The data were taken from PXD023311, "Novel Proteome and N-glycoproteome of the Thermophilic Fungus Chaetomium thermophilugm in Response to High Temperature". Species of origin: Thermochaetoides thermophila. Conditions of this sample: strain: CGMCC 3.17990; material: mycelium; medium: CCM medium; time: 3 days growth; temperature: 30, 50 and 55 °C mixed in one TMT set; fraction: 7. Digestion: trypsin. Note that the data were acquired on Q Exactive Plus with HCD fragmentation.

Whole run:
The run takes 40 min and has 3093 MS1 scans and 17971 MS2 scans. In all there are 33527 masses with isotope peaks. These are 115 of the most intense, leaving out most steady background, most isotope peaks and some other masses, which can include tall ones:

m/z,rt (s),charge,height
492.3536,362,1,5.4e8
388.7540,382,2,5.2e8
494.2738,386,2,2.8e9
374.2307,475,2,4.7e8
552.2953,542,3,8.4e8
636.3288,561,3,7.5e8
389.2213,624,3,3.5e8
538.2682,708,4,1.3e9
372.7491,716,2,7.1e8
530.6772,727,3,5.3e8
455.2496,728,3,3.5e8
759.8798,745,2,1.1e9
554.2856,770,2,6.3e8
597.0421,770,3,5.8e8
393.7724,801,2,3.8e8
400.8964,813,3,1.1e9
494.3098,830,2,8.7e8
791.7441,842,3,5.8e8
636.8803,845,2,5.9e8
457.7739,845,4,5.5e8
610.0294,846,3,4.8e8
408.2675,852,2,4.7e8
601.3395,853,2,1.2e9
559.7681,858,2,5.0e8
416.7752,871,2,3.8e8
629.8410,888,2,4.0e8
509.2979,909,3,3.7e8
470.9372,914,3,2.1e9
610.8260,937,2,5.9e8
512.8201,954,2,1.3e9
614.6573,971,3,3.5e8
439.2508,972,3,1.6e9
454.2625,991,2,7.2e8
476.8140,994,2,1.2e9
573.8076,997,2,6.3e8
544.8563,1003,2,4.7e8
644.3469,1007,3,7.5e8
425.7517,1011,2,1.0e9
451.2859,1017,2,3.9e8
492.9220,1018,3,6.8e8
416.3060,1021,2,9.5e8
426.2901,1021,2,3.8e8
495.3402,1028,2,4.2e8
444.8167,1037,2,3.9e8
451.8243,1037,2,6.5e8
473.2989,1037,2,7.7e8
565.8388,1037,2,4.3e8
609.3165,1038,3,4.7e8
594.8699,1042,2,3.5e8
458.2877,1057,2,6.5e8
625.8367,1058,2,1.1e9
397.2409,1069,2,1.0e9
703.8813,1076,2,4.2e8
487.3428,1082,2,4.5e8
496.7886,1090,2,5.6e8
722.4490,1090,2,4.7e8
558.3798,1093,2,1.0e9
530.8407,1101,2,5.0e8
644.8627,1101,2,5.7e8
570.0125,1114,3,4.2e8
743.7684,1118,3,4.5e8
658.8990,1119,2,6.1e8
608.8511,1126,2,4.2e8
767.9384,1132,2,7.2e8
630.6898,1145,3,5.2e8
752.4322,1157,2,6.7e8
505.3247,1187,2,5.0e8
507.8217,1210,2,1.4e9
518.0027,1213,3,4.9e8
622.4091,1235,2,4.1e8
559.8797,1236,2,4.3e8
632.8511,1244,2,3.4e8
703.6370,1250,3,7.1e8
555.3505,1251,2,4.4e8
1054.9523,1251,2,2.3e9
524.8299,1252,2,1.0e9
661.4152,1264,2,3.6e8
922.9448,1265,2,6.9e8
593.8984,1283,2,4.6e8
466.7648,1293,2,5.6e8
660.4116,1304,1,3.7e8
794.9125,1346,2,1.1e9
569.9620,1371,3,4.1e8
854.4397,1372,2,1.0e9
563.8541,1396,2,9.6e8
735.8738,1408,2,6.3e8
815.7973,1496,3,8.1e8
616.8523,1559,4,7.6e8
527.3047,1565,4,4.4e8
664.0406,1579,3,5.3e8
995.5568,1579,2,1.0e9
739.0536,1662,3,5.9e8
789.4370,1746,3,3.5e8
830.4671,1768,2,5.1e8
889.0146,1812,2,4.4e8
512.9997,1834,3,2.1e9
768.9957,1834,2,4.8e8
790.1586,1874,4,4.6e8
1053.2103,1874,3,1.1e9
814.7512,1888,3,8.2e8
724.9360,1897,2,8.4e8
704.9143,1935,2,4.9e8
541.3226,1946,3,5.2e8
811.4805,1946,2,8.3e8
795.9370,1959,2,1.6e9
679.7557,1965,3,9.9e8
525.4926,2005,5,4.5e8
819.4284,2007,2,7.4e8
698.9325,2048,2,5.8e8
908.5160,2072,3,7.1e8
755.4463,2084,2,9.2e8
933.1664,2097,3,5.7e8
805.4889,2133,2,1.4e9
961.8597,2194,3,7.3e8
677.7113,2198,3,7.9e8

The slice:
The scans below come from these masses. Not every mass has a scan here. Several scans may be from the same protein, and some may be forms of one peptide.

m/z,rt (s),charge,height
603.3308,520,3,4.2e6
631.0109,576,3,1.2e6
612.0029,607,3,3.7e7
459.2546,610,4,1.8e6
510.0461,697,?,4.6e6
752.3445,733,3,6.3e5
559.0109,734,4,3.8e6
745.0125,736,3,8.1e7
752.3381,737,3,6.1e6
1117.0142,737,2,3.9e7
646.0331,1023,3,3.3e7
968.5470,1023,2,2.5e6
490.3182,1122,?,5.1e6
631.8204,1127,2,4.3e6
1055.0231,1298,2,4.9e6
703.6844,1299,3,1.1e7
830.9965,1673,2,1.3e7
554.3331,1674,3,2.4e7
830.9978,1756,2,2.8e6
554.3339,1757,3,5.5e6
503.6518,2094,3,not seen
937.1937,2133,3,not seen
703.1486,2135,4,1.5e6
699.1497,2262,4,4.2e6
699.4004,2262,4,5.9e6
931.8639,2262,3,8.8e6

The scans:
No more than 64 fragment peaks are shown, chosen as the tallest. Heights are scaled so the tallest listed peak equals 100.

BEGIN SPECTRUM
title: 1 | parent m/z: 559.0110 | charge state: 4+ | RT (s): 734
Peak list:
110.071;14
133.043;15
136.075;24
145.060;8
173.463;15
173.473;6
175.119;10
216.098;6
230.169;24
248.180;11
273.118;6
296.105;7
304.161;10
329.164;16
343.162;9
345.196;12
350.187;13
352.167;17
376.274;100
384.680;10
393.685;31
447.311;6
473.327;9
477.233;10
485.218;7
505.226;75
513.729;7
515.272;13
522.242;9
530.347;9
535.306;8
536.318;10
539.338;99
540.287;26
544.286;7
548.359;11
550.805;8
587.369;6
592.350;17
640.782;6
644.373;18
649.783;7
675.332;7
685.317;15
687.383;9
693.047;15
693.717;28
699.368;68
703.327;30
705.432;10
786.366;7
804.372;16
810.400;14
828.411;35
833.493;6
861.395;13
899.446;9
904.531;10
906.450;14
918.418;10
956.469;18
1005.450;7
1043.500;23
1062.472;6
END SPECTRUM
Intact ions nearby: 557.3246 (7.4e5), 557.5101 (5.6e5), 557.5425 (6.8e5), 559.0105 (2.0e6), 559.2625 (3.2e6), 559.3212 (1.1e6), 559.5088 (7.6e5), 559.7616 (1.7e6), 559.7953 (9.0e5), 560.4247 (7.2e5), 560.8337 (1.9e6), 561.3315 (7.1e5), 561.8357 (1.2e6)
Possible identities:
1) (+229.16)-DC(+57.02)PTTGGSGQSGAEC(+57.02)YK(+229.16) | 0.99
Protein: DNA-binding protein hexbp-like protein (CTHT_0063610, G0SEG0, Chaetomium thermophilum)
What each peak is:
y1+ 376.274
y2+ 539.338
b2+ 505.226
y3+ 699.368
y4+ 828.411
b4+ 703.327
immonium Y 136.075
tag ion 230.169
y7+ 1043.500
y6+ 956.469
b5+ 804.372
b4-H2O+ 685.317
immonium C(cam) 133.043
y4-H2O+ 810.400
y3++ 350.187
b6+ 861.395
b1+ 345.196
b7+ 918.418
a2+ 477.233
y5+ 899.446
internal-GS 145.060
b8+ 1005.450
b5-H2O+ 786.366
a4+ 675.332
internal-QS 216.098
b9+ 1062.472
internal-SGQ 273.118

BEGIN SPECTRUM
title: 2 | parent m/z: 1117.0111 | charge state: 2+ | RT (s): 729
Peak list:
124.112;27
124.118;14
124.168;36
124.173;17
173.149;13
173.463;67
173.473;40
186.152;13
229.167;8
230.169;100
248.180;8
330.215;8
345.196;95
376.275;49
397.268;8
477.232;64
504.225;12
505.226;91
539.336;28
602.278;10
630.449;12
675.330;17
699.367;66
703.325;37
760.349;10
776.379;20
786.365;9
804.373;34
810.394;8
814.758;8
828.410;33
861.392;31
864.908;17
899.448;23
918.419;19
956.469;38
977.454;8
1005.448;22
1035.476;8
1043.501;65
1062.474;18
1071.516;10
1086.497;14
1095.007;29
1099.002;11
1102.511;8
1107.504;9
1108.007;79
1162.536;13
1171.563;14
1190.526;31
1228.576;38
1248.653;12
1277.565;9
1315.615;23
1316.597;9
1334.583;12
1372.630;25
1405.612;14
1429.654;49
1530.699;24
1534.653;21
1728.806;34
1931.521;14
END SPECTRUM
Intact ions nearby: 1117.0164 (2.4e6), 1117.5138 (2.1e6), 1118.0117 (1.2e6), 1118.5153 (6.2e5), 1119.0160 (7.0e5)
The same neutral mass as scan 1, in a different charge state and at about the same time. Shared peaks include that scan's b9+, y1+, y2+, y3+, y4+, y5+, y6+ and y7+.
Possible identities:
1) (+229.16)-DC(+57.02)PTTGGSGQSGAEC(+57.02)YK(+229.16) | 0.99
Protein: DNA-binding protein hexbp-like protein (CTHT_0063610, G0SEG0, Chaetomium thermophilum)
What each peak is:
tag ion 230.169
b1+ 345.196
b2+ 505.226
p-H2O++ 1108.007
y3+ 699.367
y7+ 1043.501
a2+ 477.232
y12+ 1429.654
y1+ 376.275
y6+ 956.469
y9+ 1228.576
b4+ 703.325
y15+ 1728.806
b5+ 804.373
y4+ 828.410
b10+ 1190.526
b6+ 861.392
y2+ 539.336
y11+ 1372.630
y13+ 1530.699
y5+ 899.448
y10+ 1315.615
b8+ 1005.448
b14+ 1534.653
a5+ 776.379
b7+ 918.419
b9+ 1062.474
y15++ 864.908
a4+ 675.330
b13+ 1405.612
y8+ 1171.563
a10+ 1162.536
b12+ 1334.583
b3+ 602.278
b5-H2O+ 786.365
b11+ 1277.565
y4-H2O+ 810.394
a8+ 977.454

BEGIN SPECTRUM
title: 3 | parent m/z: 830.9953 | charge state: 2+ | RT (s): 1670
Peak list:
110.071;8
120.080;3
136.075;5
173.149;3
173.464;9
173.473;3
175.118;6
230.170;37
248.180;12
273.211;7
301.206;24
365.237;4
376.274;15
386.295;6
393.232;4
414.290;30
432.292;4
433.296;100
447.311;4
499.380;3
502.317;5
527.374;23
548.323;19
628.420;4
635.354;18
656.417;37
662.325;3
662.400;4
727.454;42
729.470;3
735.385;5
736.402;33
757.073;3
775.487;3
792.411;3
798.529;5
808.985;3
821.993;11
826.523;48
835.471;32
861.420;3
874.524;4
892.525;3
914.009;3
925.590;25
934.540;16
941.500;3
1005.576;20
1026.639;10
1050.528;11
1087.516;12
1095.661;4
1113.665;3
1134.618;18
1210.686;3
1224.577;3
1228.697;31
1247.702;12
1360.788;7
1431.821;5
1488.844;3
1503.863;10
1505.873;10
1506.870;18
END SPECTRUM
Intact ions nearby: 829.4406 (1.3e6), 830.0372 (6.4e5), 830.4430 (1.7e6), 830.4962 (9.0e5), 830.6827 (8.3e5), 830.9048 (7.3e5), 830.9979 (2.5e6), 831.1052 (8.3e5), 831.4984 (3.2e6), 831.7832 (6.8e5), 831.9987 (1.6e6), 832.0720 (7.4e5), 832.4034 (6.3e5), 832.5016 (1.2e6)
Possible identities:
1) (+229.16)-ALLEAVVTSN(+0.98)GK(+229.16) | 0.99
Protein: dihydroorotase (CTHT_0063400, G0SED9, Chaetomium thermophilum)
What each peak is:
y2+ 433.296
b6+ 826.523
b5+ 727.454
b4+ 656.417
tag ion 230.170
y5+ 736.402
y6+ 835.471
b10+ 1228.697
b2+ 414.290
b7+ 925.590
b1+ 301.206
b3+ 527.374
y8+ 1005.576
y3+ 548.323
y4+ 635.354
y9+ 1134.618
y7+ 934.540
y1+ 376.274
y10+ 1247.702
p-H2O++ 821.993
b8+ 1026.639
y11+ 1360.788
a1+ 273.211
a2+ 386.295
a6+ 798.529
a4+ 628.420
b9-H2O+ 1095.661
a3+ 499.380
b9+ 1113.665
b10-H2O+ 1210.686

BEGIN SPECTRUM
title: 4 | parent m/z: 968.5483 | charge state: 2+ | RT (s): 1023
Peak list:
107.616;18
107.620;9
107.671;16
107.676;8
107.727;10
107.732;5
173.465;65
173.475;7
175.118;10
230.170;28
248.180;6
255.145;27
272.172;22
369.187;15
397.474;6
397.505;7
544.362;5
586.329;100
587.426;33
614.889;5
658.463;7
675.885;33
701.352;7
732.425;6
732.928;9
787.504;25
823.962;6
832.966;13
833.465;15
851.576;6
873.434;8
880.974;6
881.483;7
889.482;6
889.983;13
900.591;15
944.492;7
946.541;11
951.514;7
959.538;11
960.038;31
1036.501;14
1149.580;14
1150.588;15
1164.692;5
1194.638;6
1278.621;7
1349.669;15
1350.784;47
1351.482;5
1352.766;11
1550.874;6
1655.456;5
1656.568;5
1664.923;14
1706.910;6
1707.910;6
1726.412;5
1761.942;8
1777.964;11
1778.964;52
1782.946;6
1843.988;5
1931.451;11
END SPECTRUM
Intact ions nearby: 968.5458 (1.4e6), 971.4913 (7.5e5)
Possible identities:
1) (+229.16)-K(+229.16)AEIYTADLSNPR | 0.99
Protein: 2-deoxy-D-gluconate 3-dehydrogenase-like protein (CTHT_0011470, G0S0W4, Chaetomium thermophilum)
What each peak is:
y5+ 586.329
b8+ 1350.784
b8++ 675.885
b1+ 587.426
p-NH3++ 960.038
tag ion 230.170
y2-NH3+ 255.145
b3+ 787.504
y2+ 272.172
b11++ isotope 833.465
b4+ 900.591
y12+ 1349.669
y3-NH3+ 369.187
y10+ isotope 1150.588
y10+ 1149.580
b11+ 1664.923
y9+ 1036.501
b11++ 832.966
p-H2O++ 959.538
y1+ 175.118
b9++ isotope 732.928
y8+ 873.434
y11+ 1278.621
b2+ 658.463
b12++ 881.483
y6+ 701.352
b10+ 1550.874
b9++ 732.425
b11-H2O++ 823.962
b6+ 1164.692

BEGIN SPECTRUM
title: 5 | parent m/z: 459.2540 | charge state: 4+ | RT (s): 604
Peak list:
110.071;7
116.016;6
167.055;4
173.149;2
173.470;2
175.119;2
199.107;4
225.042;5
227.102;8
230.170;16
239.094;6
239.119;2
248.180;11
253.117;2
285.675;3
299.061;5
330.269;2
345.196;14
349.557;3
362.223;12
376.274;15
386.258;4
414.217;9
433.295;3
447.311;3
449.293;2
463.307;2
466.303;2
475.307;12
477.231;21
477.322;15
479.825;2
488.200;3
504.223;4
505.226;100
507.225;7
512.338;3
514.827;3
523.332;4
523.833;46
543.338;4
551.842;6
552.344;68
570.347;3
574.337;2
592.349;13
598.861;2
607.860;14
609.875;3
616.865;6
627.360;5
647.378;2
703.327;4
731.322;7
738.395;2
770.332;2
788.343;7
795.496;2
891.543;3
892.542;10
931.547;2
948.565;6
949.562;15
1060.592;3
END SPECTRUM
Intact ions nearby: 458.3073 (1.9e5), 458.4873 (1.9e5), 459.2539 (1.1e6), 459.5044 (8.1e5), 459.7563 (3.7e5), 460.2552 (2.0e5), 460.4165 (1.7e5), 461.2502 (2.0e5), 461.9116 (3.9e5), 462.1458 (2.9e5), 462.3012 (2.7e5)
Possible identities:
1) (+229.16)-DC(+57.02)PEGPK(+229.16)DTK(+229.16) | 0.99
Protein: DNA-binding protein hexbp-like protein (CTHT_0063610, G0SEG0, Chaetomium thermophilum)
What each peak is:
b2+ 505.226
y6++ 552.344
y5++ 523.833
a2+ 477.231
tag ion 230.170
y1+ 376.274
y2+ 477.322
b1+ 345.196
y7-H2O++ 607.860
y3+ 592.349
y4++ 475.307
internal-PE 227.102
b4+ 731.322
b5+ 788.343
y7++ 616.865
internal-GPK(+229.16)D 627.360
internal-PE-CO 199.107
y6-H2O++ 543.338
a4+ 703.327
internal-PK(+229.16)D 570.347
y5+++ 349.557
y5-H2O++ 514.827
internal-GPK(+229.16) 512.338
y3-H2O+ 574.337
y4-H2O++ 466.303
b5-H2O+ 770.332

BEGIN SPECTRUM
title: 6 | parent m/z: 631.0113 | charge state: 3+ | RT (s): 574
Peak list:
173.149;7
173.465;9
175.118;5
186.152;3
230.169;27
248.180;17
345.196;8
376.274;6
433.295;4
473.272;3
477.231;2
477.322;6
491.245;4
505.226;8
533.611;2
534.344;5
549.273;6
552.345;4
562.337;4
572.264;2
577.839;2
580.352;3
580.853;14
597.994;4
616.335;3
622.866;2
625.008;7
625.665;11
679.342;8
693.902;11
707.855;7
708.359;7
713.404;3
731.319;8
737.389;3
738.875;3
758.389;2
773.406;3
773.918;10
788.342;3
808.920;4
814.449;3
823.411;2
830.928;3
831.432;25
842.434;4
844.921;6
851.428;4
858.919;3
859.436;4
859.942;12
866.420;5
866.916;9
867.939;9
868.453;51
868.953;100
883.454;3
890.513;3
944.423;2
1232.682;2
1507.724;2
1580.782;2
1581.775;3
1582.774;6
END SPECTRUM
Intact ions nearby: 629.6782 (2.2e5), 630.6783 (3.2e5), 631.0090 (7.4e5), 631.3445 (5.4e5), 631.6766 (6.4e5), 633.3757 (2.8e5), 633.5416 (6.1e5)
Compared with scan 5, this peptide measures about 57.03 Da heavier. The peaks in common include that scan's b1+, b2+, b4+, b5+, y1+ and y2+. Shifted by that mass, divided by the ion's charge: scan 5's y5++ to 552.345, y6++ to 580.853.
Possible identities:
1) (+229.16)-DC(+57.02)PEGPK(+229.16)D(+57.02)TK(+229.16) | 0.70
Protein: DNA-binding protein hexbp-like protein (CTHT_0063610, G0SEG0, Chaetomium thermophilum), if the peptide is right
What each peak is:
tag ion 230.169
y6++ 580.853
y8++ 693.902
y9++ 773.918
b1+ 345.196
b2+ 505.226
b4+ 731.319
p-H2O+++ 625.008
b8++ isotope 708.359
b8++ 707.855
y2+ 477.322
y1+ 376.274
y5++ 552.345
b5+ 788.342
a2+ 477.231

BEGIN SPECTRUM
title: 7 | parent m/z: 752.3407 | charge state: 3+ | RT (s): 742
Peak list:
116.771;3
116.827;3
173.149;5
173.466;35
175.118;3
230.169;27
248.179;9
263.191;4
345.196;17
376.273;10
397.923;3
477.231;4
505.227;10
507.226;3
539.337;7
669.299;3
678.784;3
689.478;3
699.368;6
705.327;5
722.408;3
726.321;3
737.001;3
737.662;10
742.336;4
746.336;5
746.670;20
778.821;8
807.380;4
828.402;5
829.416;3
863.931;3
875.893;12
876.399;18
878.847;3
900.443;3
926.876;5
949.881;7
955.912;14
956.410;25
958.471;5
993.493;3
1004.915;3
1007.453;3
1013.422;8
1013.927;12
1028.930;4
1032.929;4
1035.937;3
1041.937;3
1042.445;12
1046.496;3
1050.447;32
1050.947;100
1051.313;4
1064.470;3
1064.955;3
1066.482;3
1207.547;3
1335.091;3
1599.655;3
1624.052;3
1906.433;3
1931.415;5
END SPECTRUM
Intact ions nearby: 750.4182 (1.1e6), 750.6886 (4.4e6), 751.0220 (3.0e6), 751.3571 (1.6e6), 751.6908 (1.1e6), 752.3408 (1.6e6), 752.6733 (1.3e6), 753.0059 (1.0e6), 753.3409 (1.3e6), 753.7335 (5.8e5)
Possible identities:
1) (+229.16)-DC(+57.02)PTTGGSGQSGAEC(+57.02)YK(+229.16), carrying a sodium ion in place of a proton (+21.982 Da) at an undetermined site | 0.40
Protein: DNA-binding protein hexbp-like protein (CTHT_0063610, G0SEG0, Chaetomium thermophilum), if the peptide is right
What each peak is:
tag ion 230.169
y16++ isotope 956.410
p-NH3+++ 746.670
y15++ isotope 876.399
b1+ 345.196
y16++ 955.912
y15++ 875.893
b2+ 505.227
y1+ 376.273
y2+ 539.337
y3+ 699.368
p-H2O+++ 746.336
a2+ 477.231
y10++ 669.299
y12++ 726.321

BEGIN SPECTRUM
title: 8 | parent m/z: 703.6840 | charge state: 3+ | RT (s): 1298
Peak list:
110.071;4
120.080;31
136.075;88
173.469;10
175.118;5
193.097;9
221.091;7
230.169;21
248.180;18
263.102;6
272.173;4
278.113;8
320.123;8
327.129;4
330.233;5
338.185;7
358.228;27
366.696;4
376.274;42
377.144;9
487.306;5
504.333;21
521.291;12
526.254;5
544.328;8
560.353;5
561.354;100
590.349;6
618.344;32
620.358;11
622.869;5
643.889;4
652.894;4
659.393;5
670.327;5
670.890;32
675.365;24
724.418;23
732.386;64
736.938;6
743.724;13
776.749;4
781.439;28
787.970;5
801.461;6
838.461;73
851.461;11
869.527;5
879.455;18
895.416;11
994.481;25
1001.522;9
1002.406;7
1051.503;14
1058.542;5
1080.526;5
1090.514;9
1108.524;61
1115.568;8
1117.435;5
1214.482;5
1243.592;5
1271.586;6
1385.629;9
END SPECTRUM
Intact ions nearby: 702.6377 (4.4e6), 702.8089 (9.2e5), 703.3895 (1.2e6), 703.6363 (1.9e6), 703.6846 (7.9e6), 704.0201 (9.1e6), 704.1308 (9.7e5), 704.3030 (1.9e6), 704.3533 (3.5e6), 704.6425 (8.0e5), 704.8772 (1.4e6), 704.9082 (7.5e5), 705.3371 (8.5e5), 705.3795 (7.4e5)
Possible identities:
1) (+229.16)-GAPYGGFN(+0.98)GGYGGYGQK(+229.16) | 0.99
Protein: DNA-binding protein hexbp-like protein (CTHT_0063610, G0SEG0, Chaetomium thermophilum)
What each peak is:
y3+ 561.354
immonium Y 136.075
y6+ 838.461
b6+ 732.386
b10+ 1108.524
y1+ 376.274
b4+ 618.344
immonium F 120.080
y5+ 781.439
b2+ 358.228
b8+ 994.481
b5+ 675.365
y4+ 724.418
tag ion 230.169
y2+ 504.333
b7+ 879.455
b9+ 1051.503
a7+ 851.461
b10-H2O+ 1090.514
internal-YG-CO 193.097
internal-GGFN(+0.98) 377.144
y7+ 1001.522
b13+ 1385.629
internal-GFN(+0.98) 320.123
y9+ 1115.568
y3-NH3+ 544.328
internal-YGG 278.113
internal-YG 221.091
a4+ 590.349
b11+ 1271.586
internal-FN(+0.98) 263.102
a2+ 330.233
a11+ 1243.592
a10+ 1080.526
y2-NH3+ 487.306
y8+ 1058.542

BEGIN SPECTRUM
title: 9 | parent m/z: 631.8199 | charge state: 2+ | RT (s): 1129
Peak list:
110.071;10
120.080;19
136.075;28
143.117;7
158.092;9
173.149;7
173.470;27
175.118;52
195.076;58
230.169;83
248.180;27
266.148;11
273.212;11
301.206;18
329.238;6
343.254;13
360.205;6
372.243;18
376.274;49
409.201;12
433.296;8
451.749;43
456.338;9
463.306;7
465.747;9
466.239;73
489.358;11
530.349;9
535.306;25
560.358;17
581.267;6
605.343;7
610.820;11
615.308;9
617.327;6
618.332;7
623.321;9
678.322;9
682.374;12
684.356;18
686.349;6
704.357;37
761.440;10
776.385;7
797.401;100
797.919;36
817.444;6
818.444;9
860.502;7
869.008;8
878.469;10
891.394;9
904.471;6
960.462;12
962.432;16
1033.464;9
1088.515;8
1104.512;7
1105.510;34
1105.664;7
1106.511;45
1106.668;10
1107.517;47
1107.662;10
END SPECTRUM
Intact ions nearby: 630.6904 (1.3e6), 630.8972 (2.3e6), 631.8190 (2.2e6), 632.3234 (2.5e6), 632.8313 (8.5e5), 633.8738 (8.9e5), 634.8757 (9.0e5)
Possible identities:
1) (+229.16)-AAYFDYQR | 0.99
Protein: Mitochondrial import receptor subunit TOM20 (CTHT_0034620, G0S6E4, Chaetomium thermophilum)
What each peak is:
b5+ 797.401
tag ion 230.169
y3+ 466.239
y1+ 175.118
immonium Y 136.075
b3+ 535.306
immonium F 120.080
b1+ 301.206
b2+ 372.243
y7+ 962.432
b6+ 960.462
b4+ 682.374
a1+ 273.212
y6+ 891.394
y1-NH3+ 158.092
b7+ 1088.515
y4+ 581.267

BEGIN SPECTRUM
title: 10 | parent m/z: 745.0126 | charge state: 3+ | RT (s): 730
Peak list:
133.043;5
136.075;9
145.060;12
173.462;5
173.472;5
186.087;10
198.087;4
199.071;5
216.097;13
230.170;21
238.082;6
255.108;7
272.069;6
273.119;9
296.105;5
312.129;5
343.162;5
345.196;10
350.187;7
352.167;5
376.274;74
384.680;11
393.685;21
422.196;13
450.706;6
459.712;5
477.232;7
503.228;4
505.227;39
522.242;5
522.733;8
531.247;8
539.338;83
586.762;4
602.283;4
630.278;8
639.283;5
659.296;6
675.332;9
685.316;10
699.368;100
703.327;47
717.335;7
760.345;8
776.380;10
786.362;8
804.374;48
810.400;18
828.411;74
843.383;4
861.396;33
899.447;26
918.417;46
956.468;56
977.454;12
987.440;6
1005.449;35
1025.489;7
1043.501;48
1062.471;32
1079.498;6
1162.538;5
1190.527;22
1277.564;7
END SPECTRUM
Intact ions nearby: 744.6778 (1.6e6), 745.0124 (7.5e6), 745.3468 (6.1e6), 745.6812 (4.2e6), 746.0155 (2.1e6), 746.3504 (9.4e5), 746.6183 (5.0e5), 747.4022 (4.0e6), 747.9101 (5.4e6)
The same neutral mass as scan 1, at another charge and at about the same time. Recurring here: scan 1's y1+, y2+, y3+, y3++, y4+, y5+, y6+ and y7+.
Possible identities:
1) (+229.16)-DC(+57.02)PTTGGSGQSGAEC(+57.02)YK(+229.16) | 0.99
Protein: DNA-binding protein hexbp-like protein (CTHT_0063610, G0SEG0, Chaetomium thermophilum)
What each peak is:
y3+ 699.368
y2+ 539.338
y4+ 828.411
y1+ 376.274
y6+ 956.468
y7+ 1043.501
b5+ 804.374
b4+ 703.327
b7+ 918.417
b2+ 505.227
b8+ 1005.449
b6+ 861.396
b9+ 1062.471
y5+ 899.447
b10+ 1190.527
tag ion 230.170
y4-H2O+ 810.400
internal-QS 216.097
internal-GS 145.060
a8+ 977.454
a5+ 776.380
internal-GQ 186.087
b1+ 345.196
b4-H2O+ 685.316
immonium Y 136.075
internal-SGQ 273.119
a4+ 675.332
y16+++ 630.278
b5-H2O+ 786.362
y3++ 350.187
a2+ 477.232
y7-H2O+ 1025.489
b11+ 1277.564
internal-SGQ-H2O 255.108
b8-H2O+ 987.440
immonium C(cam) 133.043
a10+ 1162.538
internal-QS-H2O 198.087
b6-H2O+ 843.383
b3+ 602.283

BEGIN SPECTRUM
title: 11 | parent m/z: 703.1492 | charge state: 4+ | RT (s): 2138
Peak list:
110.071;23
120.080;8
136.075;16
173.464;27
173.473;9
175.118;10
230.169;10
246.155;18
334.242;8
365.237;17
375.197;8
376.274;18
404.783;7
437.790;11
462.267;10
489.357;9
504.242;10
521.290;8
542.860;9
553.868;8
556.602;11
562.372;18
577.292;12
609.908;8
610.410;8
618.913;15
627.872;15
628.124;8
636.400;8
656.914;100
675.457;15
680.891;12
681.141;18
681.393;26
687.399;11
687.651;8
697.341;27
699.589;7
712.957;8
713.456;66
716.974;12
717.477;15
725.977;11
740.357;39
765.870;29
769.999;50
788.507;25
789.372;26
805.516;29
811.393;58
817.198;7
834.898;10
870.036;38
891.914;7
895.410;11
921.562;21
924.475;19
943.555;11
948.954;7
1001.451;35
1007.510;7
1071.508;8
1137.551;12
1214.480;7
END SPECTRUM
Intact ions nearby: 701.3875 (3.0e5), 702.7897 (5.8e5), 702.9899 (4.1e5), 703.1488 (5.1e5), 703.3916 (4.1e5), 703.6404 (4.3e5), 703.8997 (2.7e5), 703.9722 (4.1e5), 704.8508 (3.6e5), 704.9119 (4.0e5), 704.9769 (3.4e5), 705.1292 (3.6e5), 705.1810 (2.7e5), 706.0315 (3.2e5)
Possible identities:
1) (+229.16)-TVSK(+229.16)PILDILAEM(+15.99)IAYDSSLR | 0.99
Protein: Mitochondrial import receptor subunit TOM20 (CTHT_0034620, G0S6E4, Chaetomium thermophilum)
What each peak is:
b8++ 656.914
b9++ 713.456
y7+ 811.393
b10++ 769.999
y6+ 740.357
b12++ 870.036
b11++ 805.516
y8+ 924.475
immonium Y 136.075
y5+ 577.292
b13++ 943.555
b4++ 437.790
y4+ 462.267
y1+ 175.118
tag ion 230.169
b6++ 542.860
y9+ 1071.508
y9-CH4SO+ 1007.510

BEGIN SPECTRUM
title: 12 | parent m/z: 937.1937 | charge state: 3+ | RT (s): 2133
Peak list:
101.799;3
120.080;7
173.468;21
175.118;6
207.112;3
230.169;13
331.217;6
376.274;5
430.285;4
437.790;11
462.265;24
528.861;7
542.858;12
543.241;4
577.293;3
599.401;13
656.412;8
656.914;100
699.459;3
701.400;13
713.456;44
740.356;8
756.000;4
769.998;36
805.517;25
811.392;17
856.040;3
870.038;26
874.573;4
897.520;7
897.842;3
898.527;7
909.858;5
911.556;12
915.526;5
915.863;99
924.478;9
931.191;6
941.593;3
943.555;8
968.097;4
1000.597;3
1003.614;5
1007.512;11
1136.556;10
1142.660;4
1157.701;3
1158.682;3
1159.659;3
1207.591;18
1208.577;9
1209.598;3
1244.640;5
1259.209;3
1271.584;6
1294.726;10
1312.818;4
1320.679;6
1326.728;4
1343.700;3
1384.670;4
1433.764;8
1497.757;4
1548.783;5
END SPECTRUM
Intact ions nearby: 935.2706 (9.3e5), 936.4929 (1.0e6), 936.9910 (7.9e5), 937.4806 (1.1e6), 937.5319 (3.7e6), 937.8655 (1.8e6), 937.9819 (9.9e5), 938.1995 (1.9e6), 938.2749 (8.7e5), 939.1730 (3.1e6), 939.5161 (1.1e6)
The same neutral mass as scan 11, in a different charge state and at about the same time. Shared peaks include that scan's b12++, b13++, y1+, y4+, y5+, y6+, y7+ and y8+.
Possible identities:
1) (+229.16)-TVSK(+229.16)PILDILAEM(+15.99)IAYDSSLR | 0.99
Protein: Mitochondrial import receptor subunit TOM20 (CTHT_0034620, G0S6E4, Chaetomium thermophilum)
What each peak is:
b8++ 656.914
p-CH4SO+++ 915.863
b9++ 713.456
b10++ 769.998
b12++ 870.038
b11++ 805.517
y4+ 462.265
y11-CH4SO+ 1207.591
y7+ 811.392
b7++ 599.401
tag ion 230.169
b6++ 542.858
b4++ 437.790
y9-CH4SO+ 1007.512
y10-CH4SO+ 1136.556
y8+ 924.478
y6+ 740.356
y13-CH4SO+ 1433.764
b13++ 943.555
y12-CH4SO+ 1320.679
y11+ 1271.584
y1+ 175.118
p-H2O+++ 931.191
b1+ 331.217
y14-CH4SO+ 1548.783
b2+ 430.285
b4+ 874.573
y12+ 1384.670
b8+ 1312.818
y13+ 1497.757
y5+ 577.293

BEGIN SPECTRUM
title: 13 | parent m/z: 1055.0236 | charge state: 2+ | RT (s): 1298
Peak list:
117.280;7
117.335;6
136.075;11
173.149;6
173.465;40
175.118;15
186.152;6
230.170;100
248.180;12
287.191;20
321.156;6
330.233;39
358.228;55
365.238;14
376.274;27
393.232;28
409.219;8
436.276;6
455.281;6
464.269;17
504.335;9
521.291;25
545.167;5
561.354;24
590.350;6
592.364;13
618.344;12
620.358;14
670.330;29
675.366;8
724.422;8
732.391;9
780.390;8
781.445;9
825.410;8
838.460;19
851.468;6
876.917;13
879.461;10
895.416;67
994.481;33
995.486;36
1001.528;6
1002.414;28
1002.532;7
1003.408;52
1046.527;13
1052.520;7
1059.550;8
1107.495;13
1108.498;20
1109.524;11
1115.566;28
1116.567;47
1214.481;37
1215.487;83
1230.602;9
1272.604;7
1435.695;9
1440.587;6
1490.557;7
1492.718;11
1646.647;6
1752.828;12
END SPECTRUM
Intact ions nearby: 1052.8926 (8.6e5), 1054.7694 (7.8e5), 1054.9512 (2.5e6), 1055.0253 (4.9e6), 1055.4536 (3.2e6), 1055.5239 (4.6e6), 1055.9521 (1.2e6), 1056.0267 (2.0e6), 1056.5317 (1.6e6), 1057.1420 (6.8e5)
Same neutral mass as scan 8, in a different charge state and at about the same time. The peaks in common include scan 8's y1+, y2+, y3+, y4+, y5+, y6+, y7+ and y9+.
Possible identities:
1) (+229.16)-GAPYGGFN(+0.98)GGYGGYGQK(+229.16) | 0.99
Protein: DNA-binding protein hexbp-like protein (CTHT_0063610, G0SEG0, Chaetomium thermophilum)
What each peak is:
tag ion 230.170
b2+ 358.228
a2+ 330.233
b8+ isotope 995.486
b8+ 994.481
y9+ 1115.566
y1+ 376.274
y3+ 561.354
b1+ 287.191
y6+ 838.460
b4+ 618.344
immonium Y 136.075
b7+ 879.461
y5+ 781.445
y2+ 504.335
y10+ 1230.602
b6+ 732.391
y4+ 724.422
b5+ 675.366
y7+ isotope 1002.532
a4+ 590.350
b3+ 455.281
y7+ 1001.528

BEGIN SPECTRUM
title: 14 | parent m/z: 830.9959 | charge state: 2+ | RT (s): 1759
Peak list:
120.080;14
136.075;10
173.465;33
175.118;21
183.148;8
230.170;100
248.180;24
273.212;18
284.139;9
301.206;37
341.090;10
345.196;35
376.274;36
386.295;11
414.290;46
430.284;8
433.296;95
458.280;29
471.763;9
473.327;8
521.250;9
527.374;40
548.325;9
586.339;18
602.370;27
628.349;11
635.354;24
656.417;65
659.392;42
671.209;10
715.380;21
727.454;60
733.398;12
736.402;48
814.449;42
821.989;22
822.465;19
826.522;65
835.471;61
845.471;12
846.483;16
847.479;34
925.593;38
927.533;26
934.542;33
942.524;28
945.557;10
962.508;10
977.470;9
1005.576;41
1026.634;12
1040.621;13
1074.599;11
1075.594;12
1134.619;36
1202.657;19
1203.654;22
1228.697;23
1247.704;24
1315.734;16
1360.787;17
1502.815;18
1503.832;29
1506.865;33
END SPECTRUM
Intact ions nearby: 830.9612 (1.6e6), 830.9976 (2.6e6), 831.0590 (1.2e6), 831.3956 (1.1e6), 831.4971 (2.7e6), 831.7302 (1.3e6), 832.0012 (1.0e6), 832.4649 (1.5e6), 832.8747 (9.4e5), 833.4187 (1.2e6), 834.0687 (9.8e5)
Same precursor as scan 3. Shared peaks include that scan's y4+, y5+, y6+, y7+, y8+, y9+, y10+ and y11+.
Possible identities:
1) (+229.16)-ALLEAVVTSN(+0.98)GK(+229.16) | 0.99
Protein: dihydroorotase (CTHT_0063400, G0SED9, Chaetomium thermophilum)
What each peak is:
tag ion 230.170
y2+ 433.296
b4+ 656.417
b6+ 826.522
y6+ 835.471
b5+ 727.454
y5+ 736.402
b2+ 414.290
y8+ 1005.576
b3+ 527.374
b7+ 925.593
b1+ 301.206
y1+ 376.274
y9+ 1134.619
y7+ 934.542
y4+ 635.354
y10+ 1247.704
b10+ 1228.697
p-H2O++ 821.989
a1+ 273.212
y11+ 1360.787
b8+ 1026.634
a2+ 386.295
y3+ 548.325

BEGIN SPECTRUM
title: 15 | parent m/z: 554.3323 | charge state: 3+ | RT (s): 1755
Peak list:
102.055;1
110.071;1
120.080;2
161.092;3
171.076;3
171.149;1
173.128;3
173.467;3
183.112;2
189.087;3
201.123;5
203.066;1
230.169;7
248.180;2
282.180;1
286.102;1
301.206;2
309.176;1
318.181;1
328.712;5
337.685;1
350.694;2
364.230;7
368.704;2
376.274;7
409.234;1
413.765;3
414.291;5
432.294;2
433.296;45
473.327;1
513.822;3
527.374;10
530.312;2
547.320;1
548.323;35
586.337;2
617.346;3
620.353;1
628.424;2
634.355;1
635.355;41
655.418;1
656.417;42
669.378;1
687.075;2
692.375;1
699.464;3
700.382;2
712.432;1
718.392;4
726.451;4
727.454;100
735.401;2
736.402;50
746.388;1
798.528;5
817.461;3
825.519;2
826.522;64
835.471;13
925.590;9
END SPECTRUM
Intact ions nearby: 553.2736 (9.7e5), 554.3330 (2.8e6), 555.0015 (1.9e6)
The same neutral mass as scan 3, in a different charge state. Recurring here: scan 3's b6+, b7+, y1+, y2+, y3+, y4+, y5+ and y6+.
Possible identities:
1) (+229.16)-ALLEAVVTSN(+0.98)GK(+229.16) | 0.99
Protein: dihydroorotase (CTHT_0063400, G0SED9, Chaetomium thermophilum)
What each peak is:
b5+ 727.454
b6+ 826.522
y5+ 736.402
y2+ 433.296
b4+ 656.417
y4+ 635.355
y3+ 548.323
y6+ 835.471
b3+ 527.374
b7+ 925.590
tag ion 230.169
y1+ 376.274
internal-VT 201.123
b2+ 414.291
a6+ 798.528
y5-H2O+ 718.392
internal-TS-CO 161.092
internal-TS 189.087
y4-H2O+ 617.346
internal-VT-CO 173.128
y6-H2O+ 817.461
internal-TS-H2O 171.076
y3-H2O+ 530.312
internal-VT-H2O 183.112
b1+ 301.206
a4+ 628.424
y5++ 368.704
internal-SN(+0.98) 203.066
immonium E 102.055
y6-H2O++ 409.234
y4-H2O++ 309.176
y4++ 318.181

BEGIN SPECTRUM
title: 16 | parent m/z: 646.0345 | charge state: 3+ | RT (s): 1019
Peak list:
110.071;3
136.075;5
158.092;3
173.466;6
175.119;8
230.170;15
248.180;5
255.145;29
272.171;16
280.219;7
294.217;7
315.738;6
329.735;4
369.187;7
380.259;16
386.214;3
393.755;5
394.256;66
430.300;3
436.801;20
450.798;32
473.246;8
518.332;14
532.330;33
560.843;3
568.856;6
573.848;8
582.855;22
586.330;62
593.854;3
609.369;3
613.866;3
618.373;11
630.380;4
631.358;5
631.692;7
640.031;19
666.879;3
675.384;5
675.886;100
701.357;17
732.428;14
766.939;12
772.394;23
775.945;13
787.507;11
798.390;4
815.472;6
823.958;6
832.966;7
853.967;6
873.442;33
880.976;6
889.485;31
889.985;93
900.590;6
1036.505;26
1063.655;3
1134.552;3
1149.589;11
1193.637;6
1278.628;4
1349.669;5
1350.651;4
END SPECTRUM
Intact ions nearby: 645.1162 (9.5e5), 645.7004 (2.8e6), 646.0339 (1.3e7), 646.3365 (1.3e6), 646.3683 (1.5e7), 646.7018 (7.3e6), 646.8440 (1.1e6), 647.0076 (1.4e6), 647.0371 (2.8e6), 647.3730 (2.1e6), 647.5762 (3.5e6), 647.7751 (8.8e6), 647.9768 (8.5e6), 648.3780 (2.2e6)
The same neutral mass as scan 4, at another charge and at about the same time. Shared peaks include scan 4's y2+, y5+, y6+, y8+, y9+, y10+, y11+ and y12+.
Possible identities:
1) (+229.16)-K(+229.16)AEIYTADLSNPR | 0.99
Protein: 2-deoxy-D-gluconate 3-dehydrogenase-like protein (CTHT_0011470, G0S0W4, Chaetomium thermophilum)
What each peak is:
b8++ 675.886
b3++ 394.256
y5+ 586.330
b5++ 532.330
y8+ 873.442
b4++ 450.798
y2-NH3+ 255.145
y9+ 1036.505
y7+ 772.394
b6++ 582.855
p-H2O+++ 640.031
y6+ 701.357
y2+ 272.171
tag ion 230.170
b9++ 732.428
b10++ 775.945
b10-H2O++ 766.939
b3+ 787.507
y10+ 1149.589
b7++ 618.373
y4+ 473.246
b6-H2O++ 573.848
y1+ 175.119
b11++ 832.966
y3-NH3+ 369.187
b1++ 294.217
b11-H2O++ 823.958
b4+ 900.590
y12+ 1349.669
immonium Y 136.075
b2++ 329.735
y11+ 1278.628
b7-H2O++ 609.369
b8-H2O++ 666.879
b5+ 1063.655
y3+ 386.214
y1-NH3+ 158.092

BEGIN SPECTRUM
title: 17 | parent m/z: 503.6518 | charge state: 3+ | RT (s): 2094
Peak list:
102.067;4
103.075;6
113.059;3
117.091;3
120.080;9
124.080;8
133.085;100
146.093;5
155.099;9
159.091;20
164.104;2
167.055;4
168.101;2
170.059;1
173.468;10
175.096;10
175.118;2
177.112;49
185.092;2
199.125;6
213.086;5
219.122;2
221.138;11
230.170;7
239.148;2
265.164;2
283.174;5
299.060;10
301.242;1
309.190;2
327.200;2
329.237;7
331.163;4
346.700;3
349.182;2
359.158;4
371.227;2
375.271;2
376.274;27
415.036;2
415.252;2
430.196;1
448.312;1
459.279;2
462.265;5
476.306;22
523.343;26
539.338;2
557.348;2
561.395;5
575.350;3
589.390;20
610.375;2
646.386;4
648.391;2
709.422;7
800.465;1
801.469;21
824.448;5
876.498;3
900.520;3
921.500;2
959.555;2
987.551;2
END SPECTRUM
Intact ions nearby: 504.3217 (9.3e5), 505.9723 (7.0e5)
Possible identities: none found
Several fragments fit a peptide of similar m/z: (+229.16)-VFIPDWFK(+229.16), 3+, precursor 503.97. Ions: y1+ 376.274, b2+ 476.306, y2+ 523.343, b3+ 589.390, y3+ 709.422, b5+ 801.469, y4+ 824.448, y5+ 921.500, b6+ 987.551

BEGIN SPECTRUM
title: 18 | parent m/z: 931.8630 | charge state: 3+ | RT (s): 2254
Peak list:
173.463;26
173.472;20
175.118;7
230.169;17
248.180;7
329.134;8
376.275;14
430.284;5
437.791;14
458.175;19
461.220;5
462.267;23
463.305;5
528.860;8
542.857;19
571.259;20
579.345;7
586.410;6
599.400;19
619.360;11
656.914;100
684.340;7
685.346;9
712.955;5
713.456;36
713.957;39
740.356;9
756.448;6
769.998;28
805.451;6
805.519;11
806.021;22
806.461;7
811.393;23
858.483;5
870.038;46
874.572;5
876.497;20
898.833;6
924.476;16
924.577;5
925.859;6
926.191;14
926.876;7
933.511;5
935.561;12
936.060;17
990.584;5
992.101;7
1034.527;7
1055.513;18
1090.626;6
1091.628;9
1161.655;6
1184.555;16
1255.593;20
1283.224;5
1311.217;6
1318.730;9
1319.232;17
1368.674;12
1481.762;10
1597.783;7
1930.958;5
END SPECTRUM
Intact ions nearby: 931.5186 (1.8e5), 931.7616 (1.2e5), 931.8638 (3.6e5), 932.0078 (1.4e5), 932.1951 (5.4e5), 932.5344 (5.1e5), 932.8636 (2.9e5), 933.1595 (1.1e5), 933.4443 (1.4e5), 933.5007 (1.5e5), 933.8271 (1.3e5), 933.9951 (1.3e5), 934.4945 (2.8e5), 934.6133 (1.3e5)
Relative to scan 12, the neutral mass is about 15.99 Da lighter. The peaks in common include that scan's b10++, b11++, b12++, y1+, y4+, y6+, y7+ and y8+. Shifted by that mass, divided by the ion's charge: that scan's b13++ to 935.561, y11+ to 1255.593, y12+ to 1368.674, y13+ to 1481.762.
Possible identities:
1) (+229.16)-TVSK(+229.16)PILDILAEMIAYDSSLR | 0.99
Protein: Mitochondrial import receptor subunit TOM20 (CTHT_0034620, G0S6E4, Chaetomium thermophilum)
What each peak is:
b8++ 656.914
b12++ 870.038
b9++ isotope 713.957
b9++ 713.456
b10++ 769.998
y7+ 811.393
y4+ 462.267
y11+ 1255.593
b7++ 599.400
b6++ 542.857
y9+ 1055.513
tag ion 230.169
b13++ isotope 936.060
y10+ 1184.555
y8+ 924.476
b4++ 437.791
p-NH3+++ 926.191
b13++ 935.561
y12+ 1368.674
b11++ 805.519
y13+ 1481.762
y6+ 740.356
y1+ 175.118
b14++ 992.101
p-H2O+++ 925.859
b4+ 874.572
b2+ 430.284

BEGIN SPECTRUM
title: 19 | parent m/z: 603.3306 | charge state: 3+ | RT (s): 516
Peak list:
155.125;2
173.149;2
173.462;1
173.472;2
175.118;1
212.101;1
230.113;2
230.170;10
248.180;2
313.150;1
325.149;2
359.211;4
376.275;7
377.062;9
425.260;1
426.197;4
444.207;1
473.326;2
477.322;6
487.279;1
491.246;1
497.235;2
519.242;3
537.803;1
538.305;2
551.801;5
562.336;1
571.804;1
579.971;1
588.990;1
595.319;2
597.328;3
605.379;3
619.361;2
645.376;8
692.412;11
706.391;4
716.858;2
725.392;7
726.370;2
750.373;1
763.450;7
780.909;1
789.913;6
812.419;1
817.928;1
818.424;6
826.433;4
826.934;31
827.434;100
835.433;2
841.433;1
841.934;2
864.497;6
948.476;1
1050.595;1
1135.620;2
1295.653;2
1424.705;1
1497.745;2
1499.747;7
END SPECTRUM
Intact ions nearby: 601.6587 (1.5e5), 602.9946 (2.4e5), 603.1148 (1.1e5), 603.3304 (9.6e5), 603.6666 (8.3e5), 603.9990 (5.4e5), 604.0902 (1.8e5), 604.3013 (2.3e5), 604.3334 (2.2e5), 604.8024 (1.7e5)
Possible identities:
1) (+229.16)-EC(+57.02)PK(+229.16)ESGGEK(+229.16) | 0.99
Protein: DNA-binding protein hexbp-like protein (CTHT_0063610, G0SEG0, Chaetomium thermophilum)
What each peak is:
tag ion 230.170
y8++ 645.376
y9++ 725.392
y1+ 376.275
b5++ 551.801
b1+ 359.211
y5+ 706.391
p-H2O+++ 597.328
b2+ 519.242
b6++ 595.319
y4+ 619.361
y6+ 835.433
b9++ 716.858
b4++ 487.279
a2+ 491.246
y3+ 562.336

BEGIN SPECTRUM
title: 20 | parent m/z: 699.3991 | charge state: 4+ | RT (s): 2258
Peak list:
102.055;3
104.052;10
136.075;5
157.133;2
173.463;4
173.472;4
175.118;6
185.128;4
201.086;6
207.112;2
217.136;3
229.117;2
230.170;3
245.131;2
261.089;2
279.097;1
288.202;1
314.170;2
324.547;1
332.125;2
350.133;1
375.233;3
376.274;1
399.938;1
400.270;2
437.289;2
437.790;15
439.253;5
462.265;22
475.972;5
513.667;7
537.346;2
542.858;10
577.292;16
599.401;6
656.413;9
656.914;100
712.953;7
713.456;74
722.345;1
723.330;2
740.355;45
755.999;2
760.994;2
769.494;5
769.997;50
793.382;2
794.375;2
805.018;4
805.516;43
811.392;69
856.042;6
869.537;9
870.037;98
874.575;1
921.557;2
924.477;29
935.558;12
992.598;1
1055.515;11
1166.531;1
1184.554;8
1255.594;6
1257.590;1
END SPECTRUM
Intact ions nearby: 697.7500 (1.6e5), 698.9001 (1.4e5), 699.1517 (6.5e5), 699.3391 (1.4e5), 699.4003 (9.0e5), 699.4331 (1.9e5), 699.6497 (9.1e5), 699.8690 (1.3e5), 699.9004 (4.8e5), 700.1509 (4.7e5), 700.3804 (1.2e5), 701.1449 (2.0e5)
Possible identities:
1) (+229.16)-TVSK(+229.16)PILDILAEMIAYDSSLR isolated at M+1 | 0.99
Protein: Mitochondrial import receptor subunit TOM20 (CTHT_0034620, G0S6E4, Chaetomium thermophilum)
What each peak is:
b8++ 656.914
b12++ 870.037
b9++ 713.456
y7+ 811.392
b10++ 769.997
y6+ 740.355
b11++ 805.516
y8+ 924.477
y4+ 462.265
y5+ 577.292
b4++ 437.790
b13++ 935.558
y9+ 1055.515
b6++ 542.858
immonium M 104.052
y10+ 1184.554
internal-AE 201.086
y11+ 1255.594
y1+ 175.118
b7++ 599.401
immonium Y 136.075
internal-PILD 439.253
internal-LA 185.128
internal-MI-CO 217.136
immonium E 102.055
tag ion 230.170
y3+ 375.233
y7-H2O+ 793.382
y6-NH3+ 723.330
internal-EM 261.089
internal-LD 229.117
internal-AEM 332.125
internal-LA-CO 157.133
internal-LAE 314.170
internal-MI 245.131
b10-H2O++ 760.994
internal-YD 279.097
y6-H2O+ 722.345
internal-AYD 350.133
b4+ 874.575
y2+ 288.202

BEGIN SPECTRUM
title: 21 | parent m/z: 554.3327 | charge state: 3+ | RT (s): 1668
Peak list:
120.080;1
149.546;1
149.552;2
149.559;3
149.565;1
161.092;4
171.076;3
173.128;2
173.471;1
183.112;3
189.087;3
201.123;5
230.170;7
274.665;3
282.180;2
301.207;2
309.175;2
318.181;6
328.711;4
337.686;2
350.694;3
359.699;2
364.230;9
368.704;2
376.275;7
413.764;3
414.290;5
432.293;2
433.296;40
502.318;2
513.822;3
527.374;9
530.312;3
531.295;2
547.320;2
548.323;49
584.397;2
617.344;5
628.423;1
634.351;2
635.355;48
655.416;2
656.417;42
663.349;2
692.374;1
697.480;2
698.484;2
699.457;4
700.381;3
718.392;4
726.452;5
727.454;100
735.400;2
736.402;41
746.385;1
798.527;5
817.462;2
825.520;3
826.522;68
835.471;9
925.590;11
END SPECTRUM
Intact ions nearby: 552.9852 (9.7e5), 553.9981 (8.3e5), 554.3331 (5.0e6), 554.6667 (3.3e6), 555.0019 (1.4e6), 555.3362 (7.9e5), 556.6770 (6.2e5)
Same neutral mass as scan 3, in a different charge state and at about the same time. The peaks in common include that scan's b6+, b7+, y1+, y2+, y3+, y4+, y5+ and y6+.
Possible identities:
1) (+229.16)-ALLEAVVTSN(+0.98)GK(+229.16) | 0.99
Protein: dihydroorotase (CTHT_0063400, G0SED9, Chaetomium thermophilum)
What each peak is:
b5+ 727.454
b6+ 826.522
y3+ 548.323
y4+ 635.355
b4+ 656.417
y5+ 736.402
y2+ 433.296
b7+ 925.590
y6+ 835.471
b3+ 527.374
y1+ 376.275
tag ion 230.170
y4++ 318.181
y4-H2O+ 617.344
a6+ 798.527
b2+ 414.290
internal-VT 201.123
internal-TS-CO 161.092
y5-H2O+ 718.392
a5+ 699.457
y3++ 274.665
internal-TS 189.087
internal-VT-H2O 183.112
y3-H2O+ 530.312
internal-TS-H2O 171.076
y6-H2O+ 817.462
internal-VT-CO 173.128
y4-H2O++ 309.175
y3-NH3+ 531.295
b1+ 301.207
y5-H2O++ 359.699
y5++ 368.704
a4+ 628.423

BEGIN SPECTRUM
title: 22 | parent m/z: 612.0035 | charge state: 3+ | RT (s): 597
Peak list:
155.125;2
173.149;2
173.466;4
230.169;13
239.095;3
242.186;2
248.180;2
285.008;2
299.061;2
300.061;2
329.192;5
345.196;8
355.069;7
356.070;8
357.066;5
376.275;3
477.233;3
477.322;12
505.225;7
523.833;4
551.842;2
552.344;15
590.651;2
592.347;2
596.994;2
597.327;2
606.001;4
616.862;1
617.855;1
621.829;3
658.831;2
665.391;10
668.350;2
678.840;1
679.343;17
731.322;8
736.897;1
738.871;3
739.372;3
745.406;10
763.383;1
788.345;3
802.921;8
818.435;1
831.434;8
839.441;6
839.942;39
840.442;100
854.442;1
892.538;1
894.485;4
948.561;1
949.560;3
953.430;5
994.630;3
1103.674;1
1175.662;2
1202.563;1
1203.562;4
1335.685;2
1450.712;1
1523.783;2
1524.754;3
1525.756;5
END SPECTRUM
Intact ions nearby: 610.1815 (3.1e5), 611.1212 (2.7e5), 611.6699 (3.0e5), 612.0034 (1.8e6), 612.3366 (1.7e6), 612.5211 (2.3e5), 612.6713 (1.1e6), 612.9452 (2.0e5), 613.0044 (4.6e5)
The same neutral mass as scan 5, in a different charge state and at about the same time. Shared peaks include scan 5's b4+, b5+, y1+, y2+, y3+, y5++, y6++ and y7++.
Possible identities:
1) (+229.16)-DC(+57.02)PEGPK(+229.16)DTK(+229.16) | 0.99
Protein: DNA-binding protein hexbp-like protein (CTHT_0063610, G0SEG0, Chaetomium thermophilum)
What each peak is:
b8++ 679.343
y6++ 552.344
tag ion 230.169
y2+ 477.322
y8++ 665.391
y9++ 745.406
b4+ 731.322
b1+ 345.196
b2+ 505.225
p-H2O+++ 606.001
y5++ 523.833
a2+ 477.233
b7++ 621.829
y1+ 376.275
b5+ 788.345
y3+ 592.347
y6+ 1103.674
y7++ 616.862
y9-NH3++ 736.897

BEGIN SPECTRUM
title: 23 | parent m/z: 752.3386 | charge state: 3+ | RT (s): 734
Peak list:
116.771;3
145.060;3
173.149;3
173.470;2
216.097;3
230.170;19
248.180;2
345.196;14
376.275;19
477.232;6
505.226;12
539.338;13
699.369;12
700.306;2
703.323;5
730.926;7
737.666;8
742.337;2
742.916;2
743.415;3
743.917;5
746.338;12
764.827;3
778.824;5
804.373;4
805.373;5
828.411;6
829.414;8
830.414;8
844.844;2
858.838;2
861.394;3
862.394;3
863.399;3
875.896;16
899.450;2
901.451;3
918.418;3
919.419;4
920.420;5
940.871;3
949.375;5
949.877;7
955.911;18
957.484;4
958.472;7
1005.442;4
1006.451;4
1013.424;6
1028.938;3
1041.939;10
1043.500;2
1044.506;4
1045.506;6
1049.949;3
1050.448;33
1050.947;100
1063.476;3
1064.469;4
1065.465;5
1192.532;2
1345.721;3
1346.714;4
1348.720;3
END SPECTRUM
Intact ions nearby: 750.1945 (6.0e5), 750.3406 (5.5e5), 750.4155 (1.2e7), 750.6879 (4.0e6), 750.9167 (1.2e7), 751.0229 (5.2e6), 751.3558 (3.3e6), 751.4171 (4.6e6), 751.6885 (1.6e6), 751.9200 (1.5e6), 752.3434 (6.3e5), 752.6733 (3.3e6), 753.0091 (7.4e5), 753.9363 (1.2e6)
Possible identities: unidentified

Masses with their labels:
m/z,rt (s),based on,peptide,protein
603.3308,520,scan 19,(+229.16)-EC(+57.02)PK(+229.16)ESGGEK(+229.16),DNA-binding protein hexbp-like protein (G0SEG0)
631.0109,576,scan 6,(+229.16)-DC(+57.02)PEGPK(+229.16)D(+57.02)TK(+229.16) (uncertain),"DNA-binding protein hexbp-like protein (G0SEG0), if the peptide is right"
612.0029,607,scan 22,(+229.16)-DC(+57.02)PEGPK(+229.16)DTK(+229.16),DNA-binding protein hexbp-like protein (G0SEG0)
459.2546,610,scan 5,(+229.16)-DC(+57.02)PEGPK(+229.16)DTK(+229.16),DNA-binding protein hexbp-like protein (G0SEG0)
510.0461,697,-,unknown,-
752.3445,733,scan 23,unknown,-
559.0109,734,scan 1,(+229.16)-DC(+57.02)PTTGGSGQSGAEC(+57.02)YK(+229.16),DNA-binding protein hexbp-like protein (G0SEG0)
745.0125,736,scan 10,(+229.16)-DC(+57.02)PTTGGSGQSGAEC(+57.02)YK(+229.16),DNA-binding protein hexbp-like protein (G0SEG0)
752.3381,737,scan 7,"(+229.16)-DC(+57.02)PTTGGSGQSGAEC(+57.02)YK(+229.16) plus a sodium ion in place of a proton (+21.982 Da), site not determined (only a guess)","DNA-binding protein hexbp-like protein (G0SEG0), if the peptide is right"
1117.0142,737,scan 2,(+229.16)-DC(+57.02)PTTGGSGQSGAEC(+57.02)YK(+229.16),DNA-binding protein hexbp-like protein (G0SEG0)
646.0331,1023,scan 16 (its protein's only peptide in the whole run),(+229.16)-K(+229.16)AEIYTADLSNPR,2-deoxy-D-gluconate 3-dehydrogenase-like protein (G0S0W4) (rests on one peptide)
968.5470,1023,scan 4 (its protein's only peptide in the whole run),(+229.16)-K(+229.16)AEIYTADLSNPR,2-deoxy-D-gluconate 3-dehydrogenase-like protein (G0S0W4) (rests on one peptide)
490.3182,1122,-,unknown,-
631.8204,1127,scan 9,(+229.16)-AAYFDYQR,Mitochondrial import receptor subunit TOM20 (G0S6E4)
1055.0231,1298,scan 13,(+229.16)-GAPYGGFN(+0.98)GGYGGYGQK(+229.16),DNA-binding protein hexbp-like protein (G0SEG0)
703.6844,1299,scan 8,(+229.16)-GAPYGGFN(+0.98)GGYGGYGQK(+229.16),DNA-binding protein hexbp-like protein (G0SEG0)
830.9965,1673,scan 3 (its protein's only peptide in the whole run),(+229.16)-ALLEAVVTSN(+0.98)GK(+229.16),dihydroorotase (G0SED9) (rests on one peptide)
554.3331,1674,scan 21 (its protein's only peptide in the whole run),(+229.16)-ALLEAVVTSN(+0.98)GK(+229.16),dihydroorotase (G0SED9) (rests on one peptide)
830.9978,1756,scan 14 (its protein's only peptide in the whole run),(+229.16)-ALLEAVVTSN(+0.98)GK(+229.16),dihydroorotase (G0SED9) (rests on one peptide)
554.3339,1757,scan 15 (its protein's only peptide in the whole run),(+229.16)-ALLEAVVTSN(+0.98)GK(+229.16),dihydroorotase (G0SED9) (rests on one peptide)
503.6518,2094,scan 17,unknown,-
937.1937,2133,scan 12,(+229.16)-TVSK(+229.16)PILDILAEM(+15.99)IAYDSSLR,Mitochondrial import receptor subunit TOM20 (G0S6E4)
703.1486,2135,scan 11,(+229.16)-TVSK(+229.16)PILDILAEM(+15.99)IAYDSSLR,Mitochondrial import receptor subunit TOM20 (G0S6E4)
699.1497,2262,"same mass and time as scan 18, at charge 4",(+229.16)-TVSK(+229.16)PILDILAEMIAYDSSLR,Mitochondrial import receptor subunit TOM20 (G0S6E4)
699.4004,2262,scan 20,(+229.16)-TVSK(+229.16)PILDILAEMIAYDSSLR isolated at M+1,Mitochondrial import receptor subunit TOM20 (G0S6E4)
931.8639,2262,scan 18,(+229.16)-TVSK(+229.16)PILDILAEMIAYDSSLR,Mitochondrial import receptor subunit TOM20 (G0S6E4)

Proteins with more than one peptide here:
- Scans 1, 2, 5, 8, 10, 13, 19 and 22: 4 peptides of DNA-binding protein hexbp-like protein (CTHT_0063610, G0SEG0, Chaetomium thermophilum). These scans cover residues 37-46, 60-76, 90-106 and 139-148 of its 165 residues. Scans 6 and 7 may belong here too.
- Scans 9, 11, 12, 18 and 20: 2 peptides of Mitochondrial import receptor subunit TOM20 (CTHT_0034620, G0S6E4, Chaetomium thermophilum). These scans cover residues 26-33 and 136-156 of its 185 residues.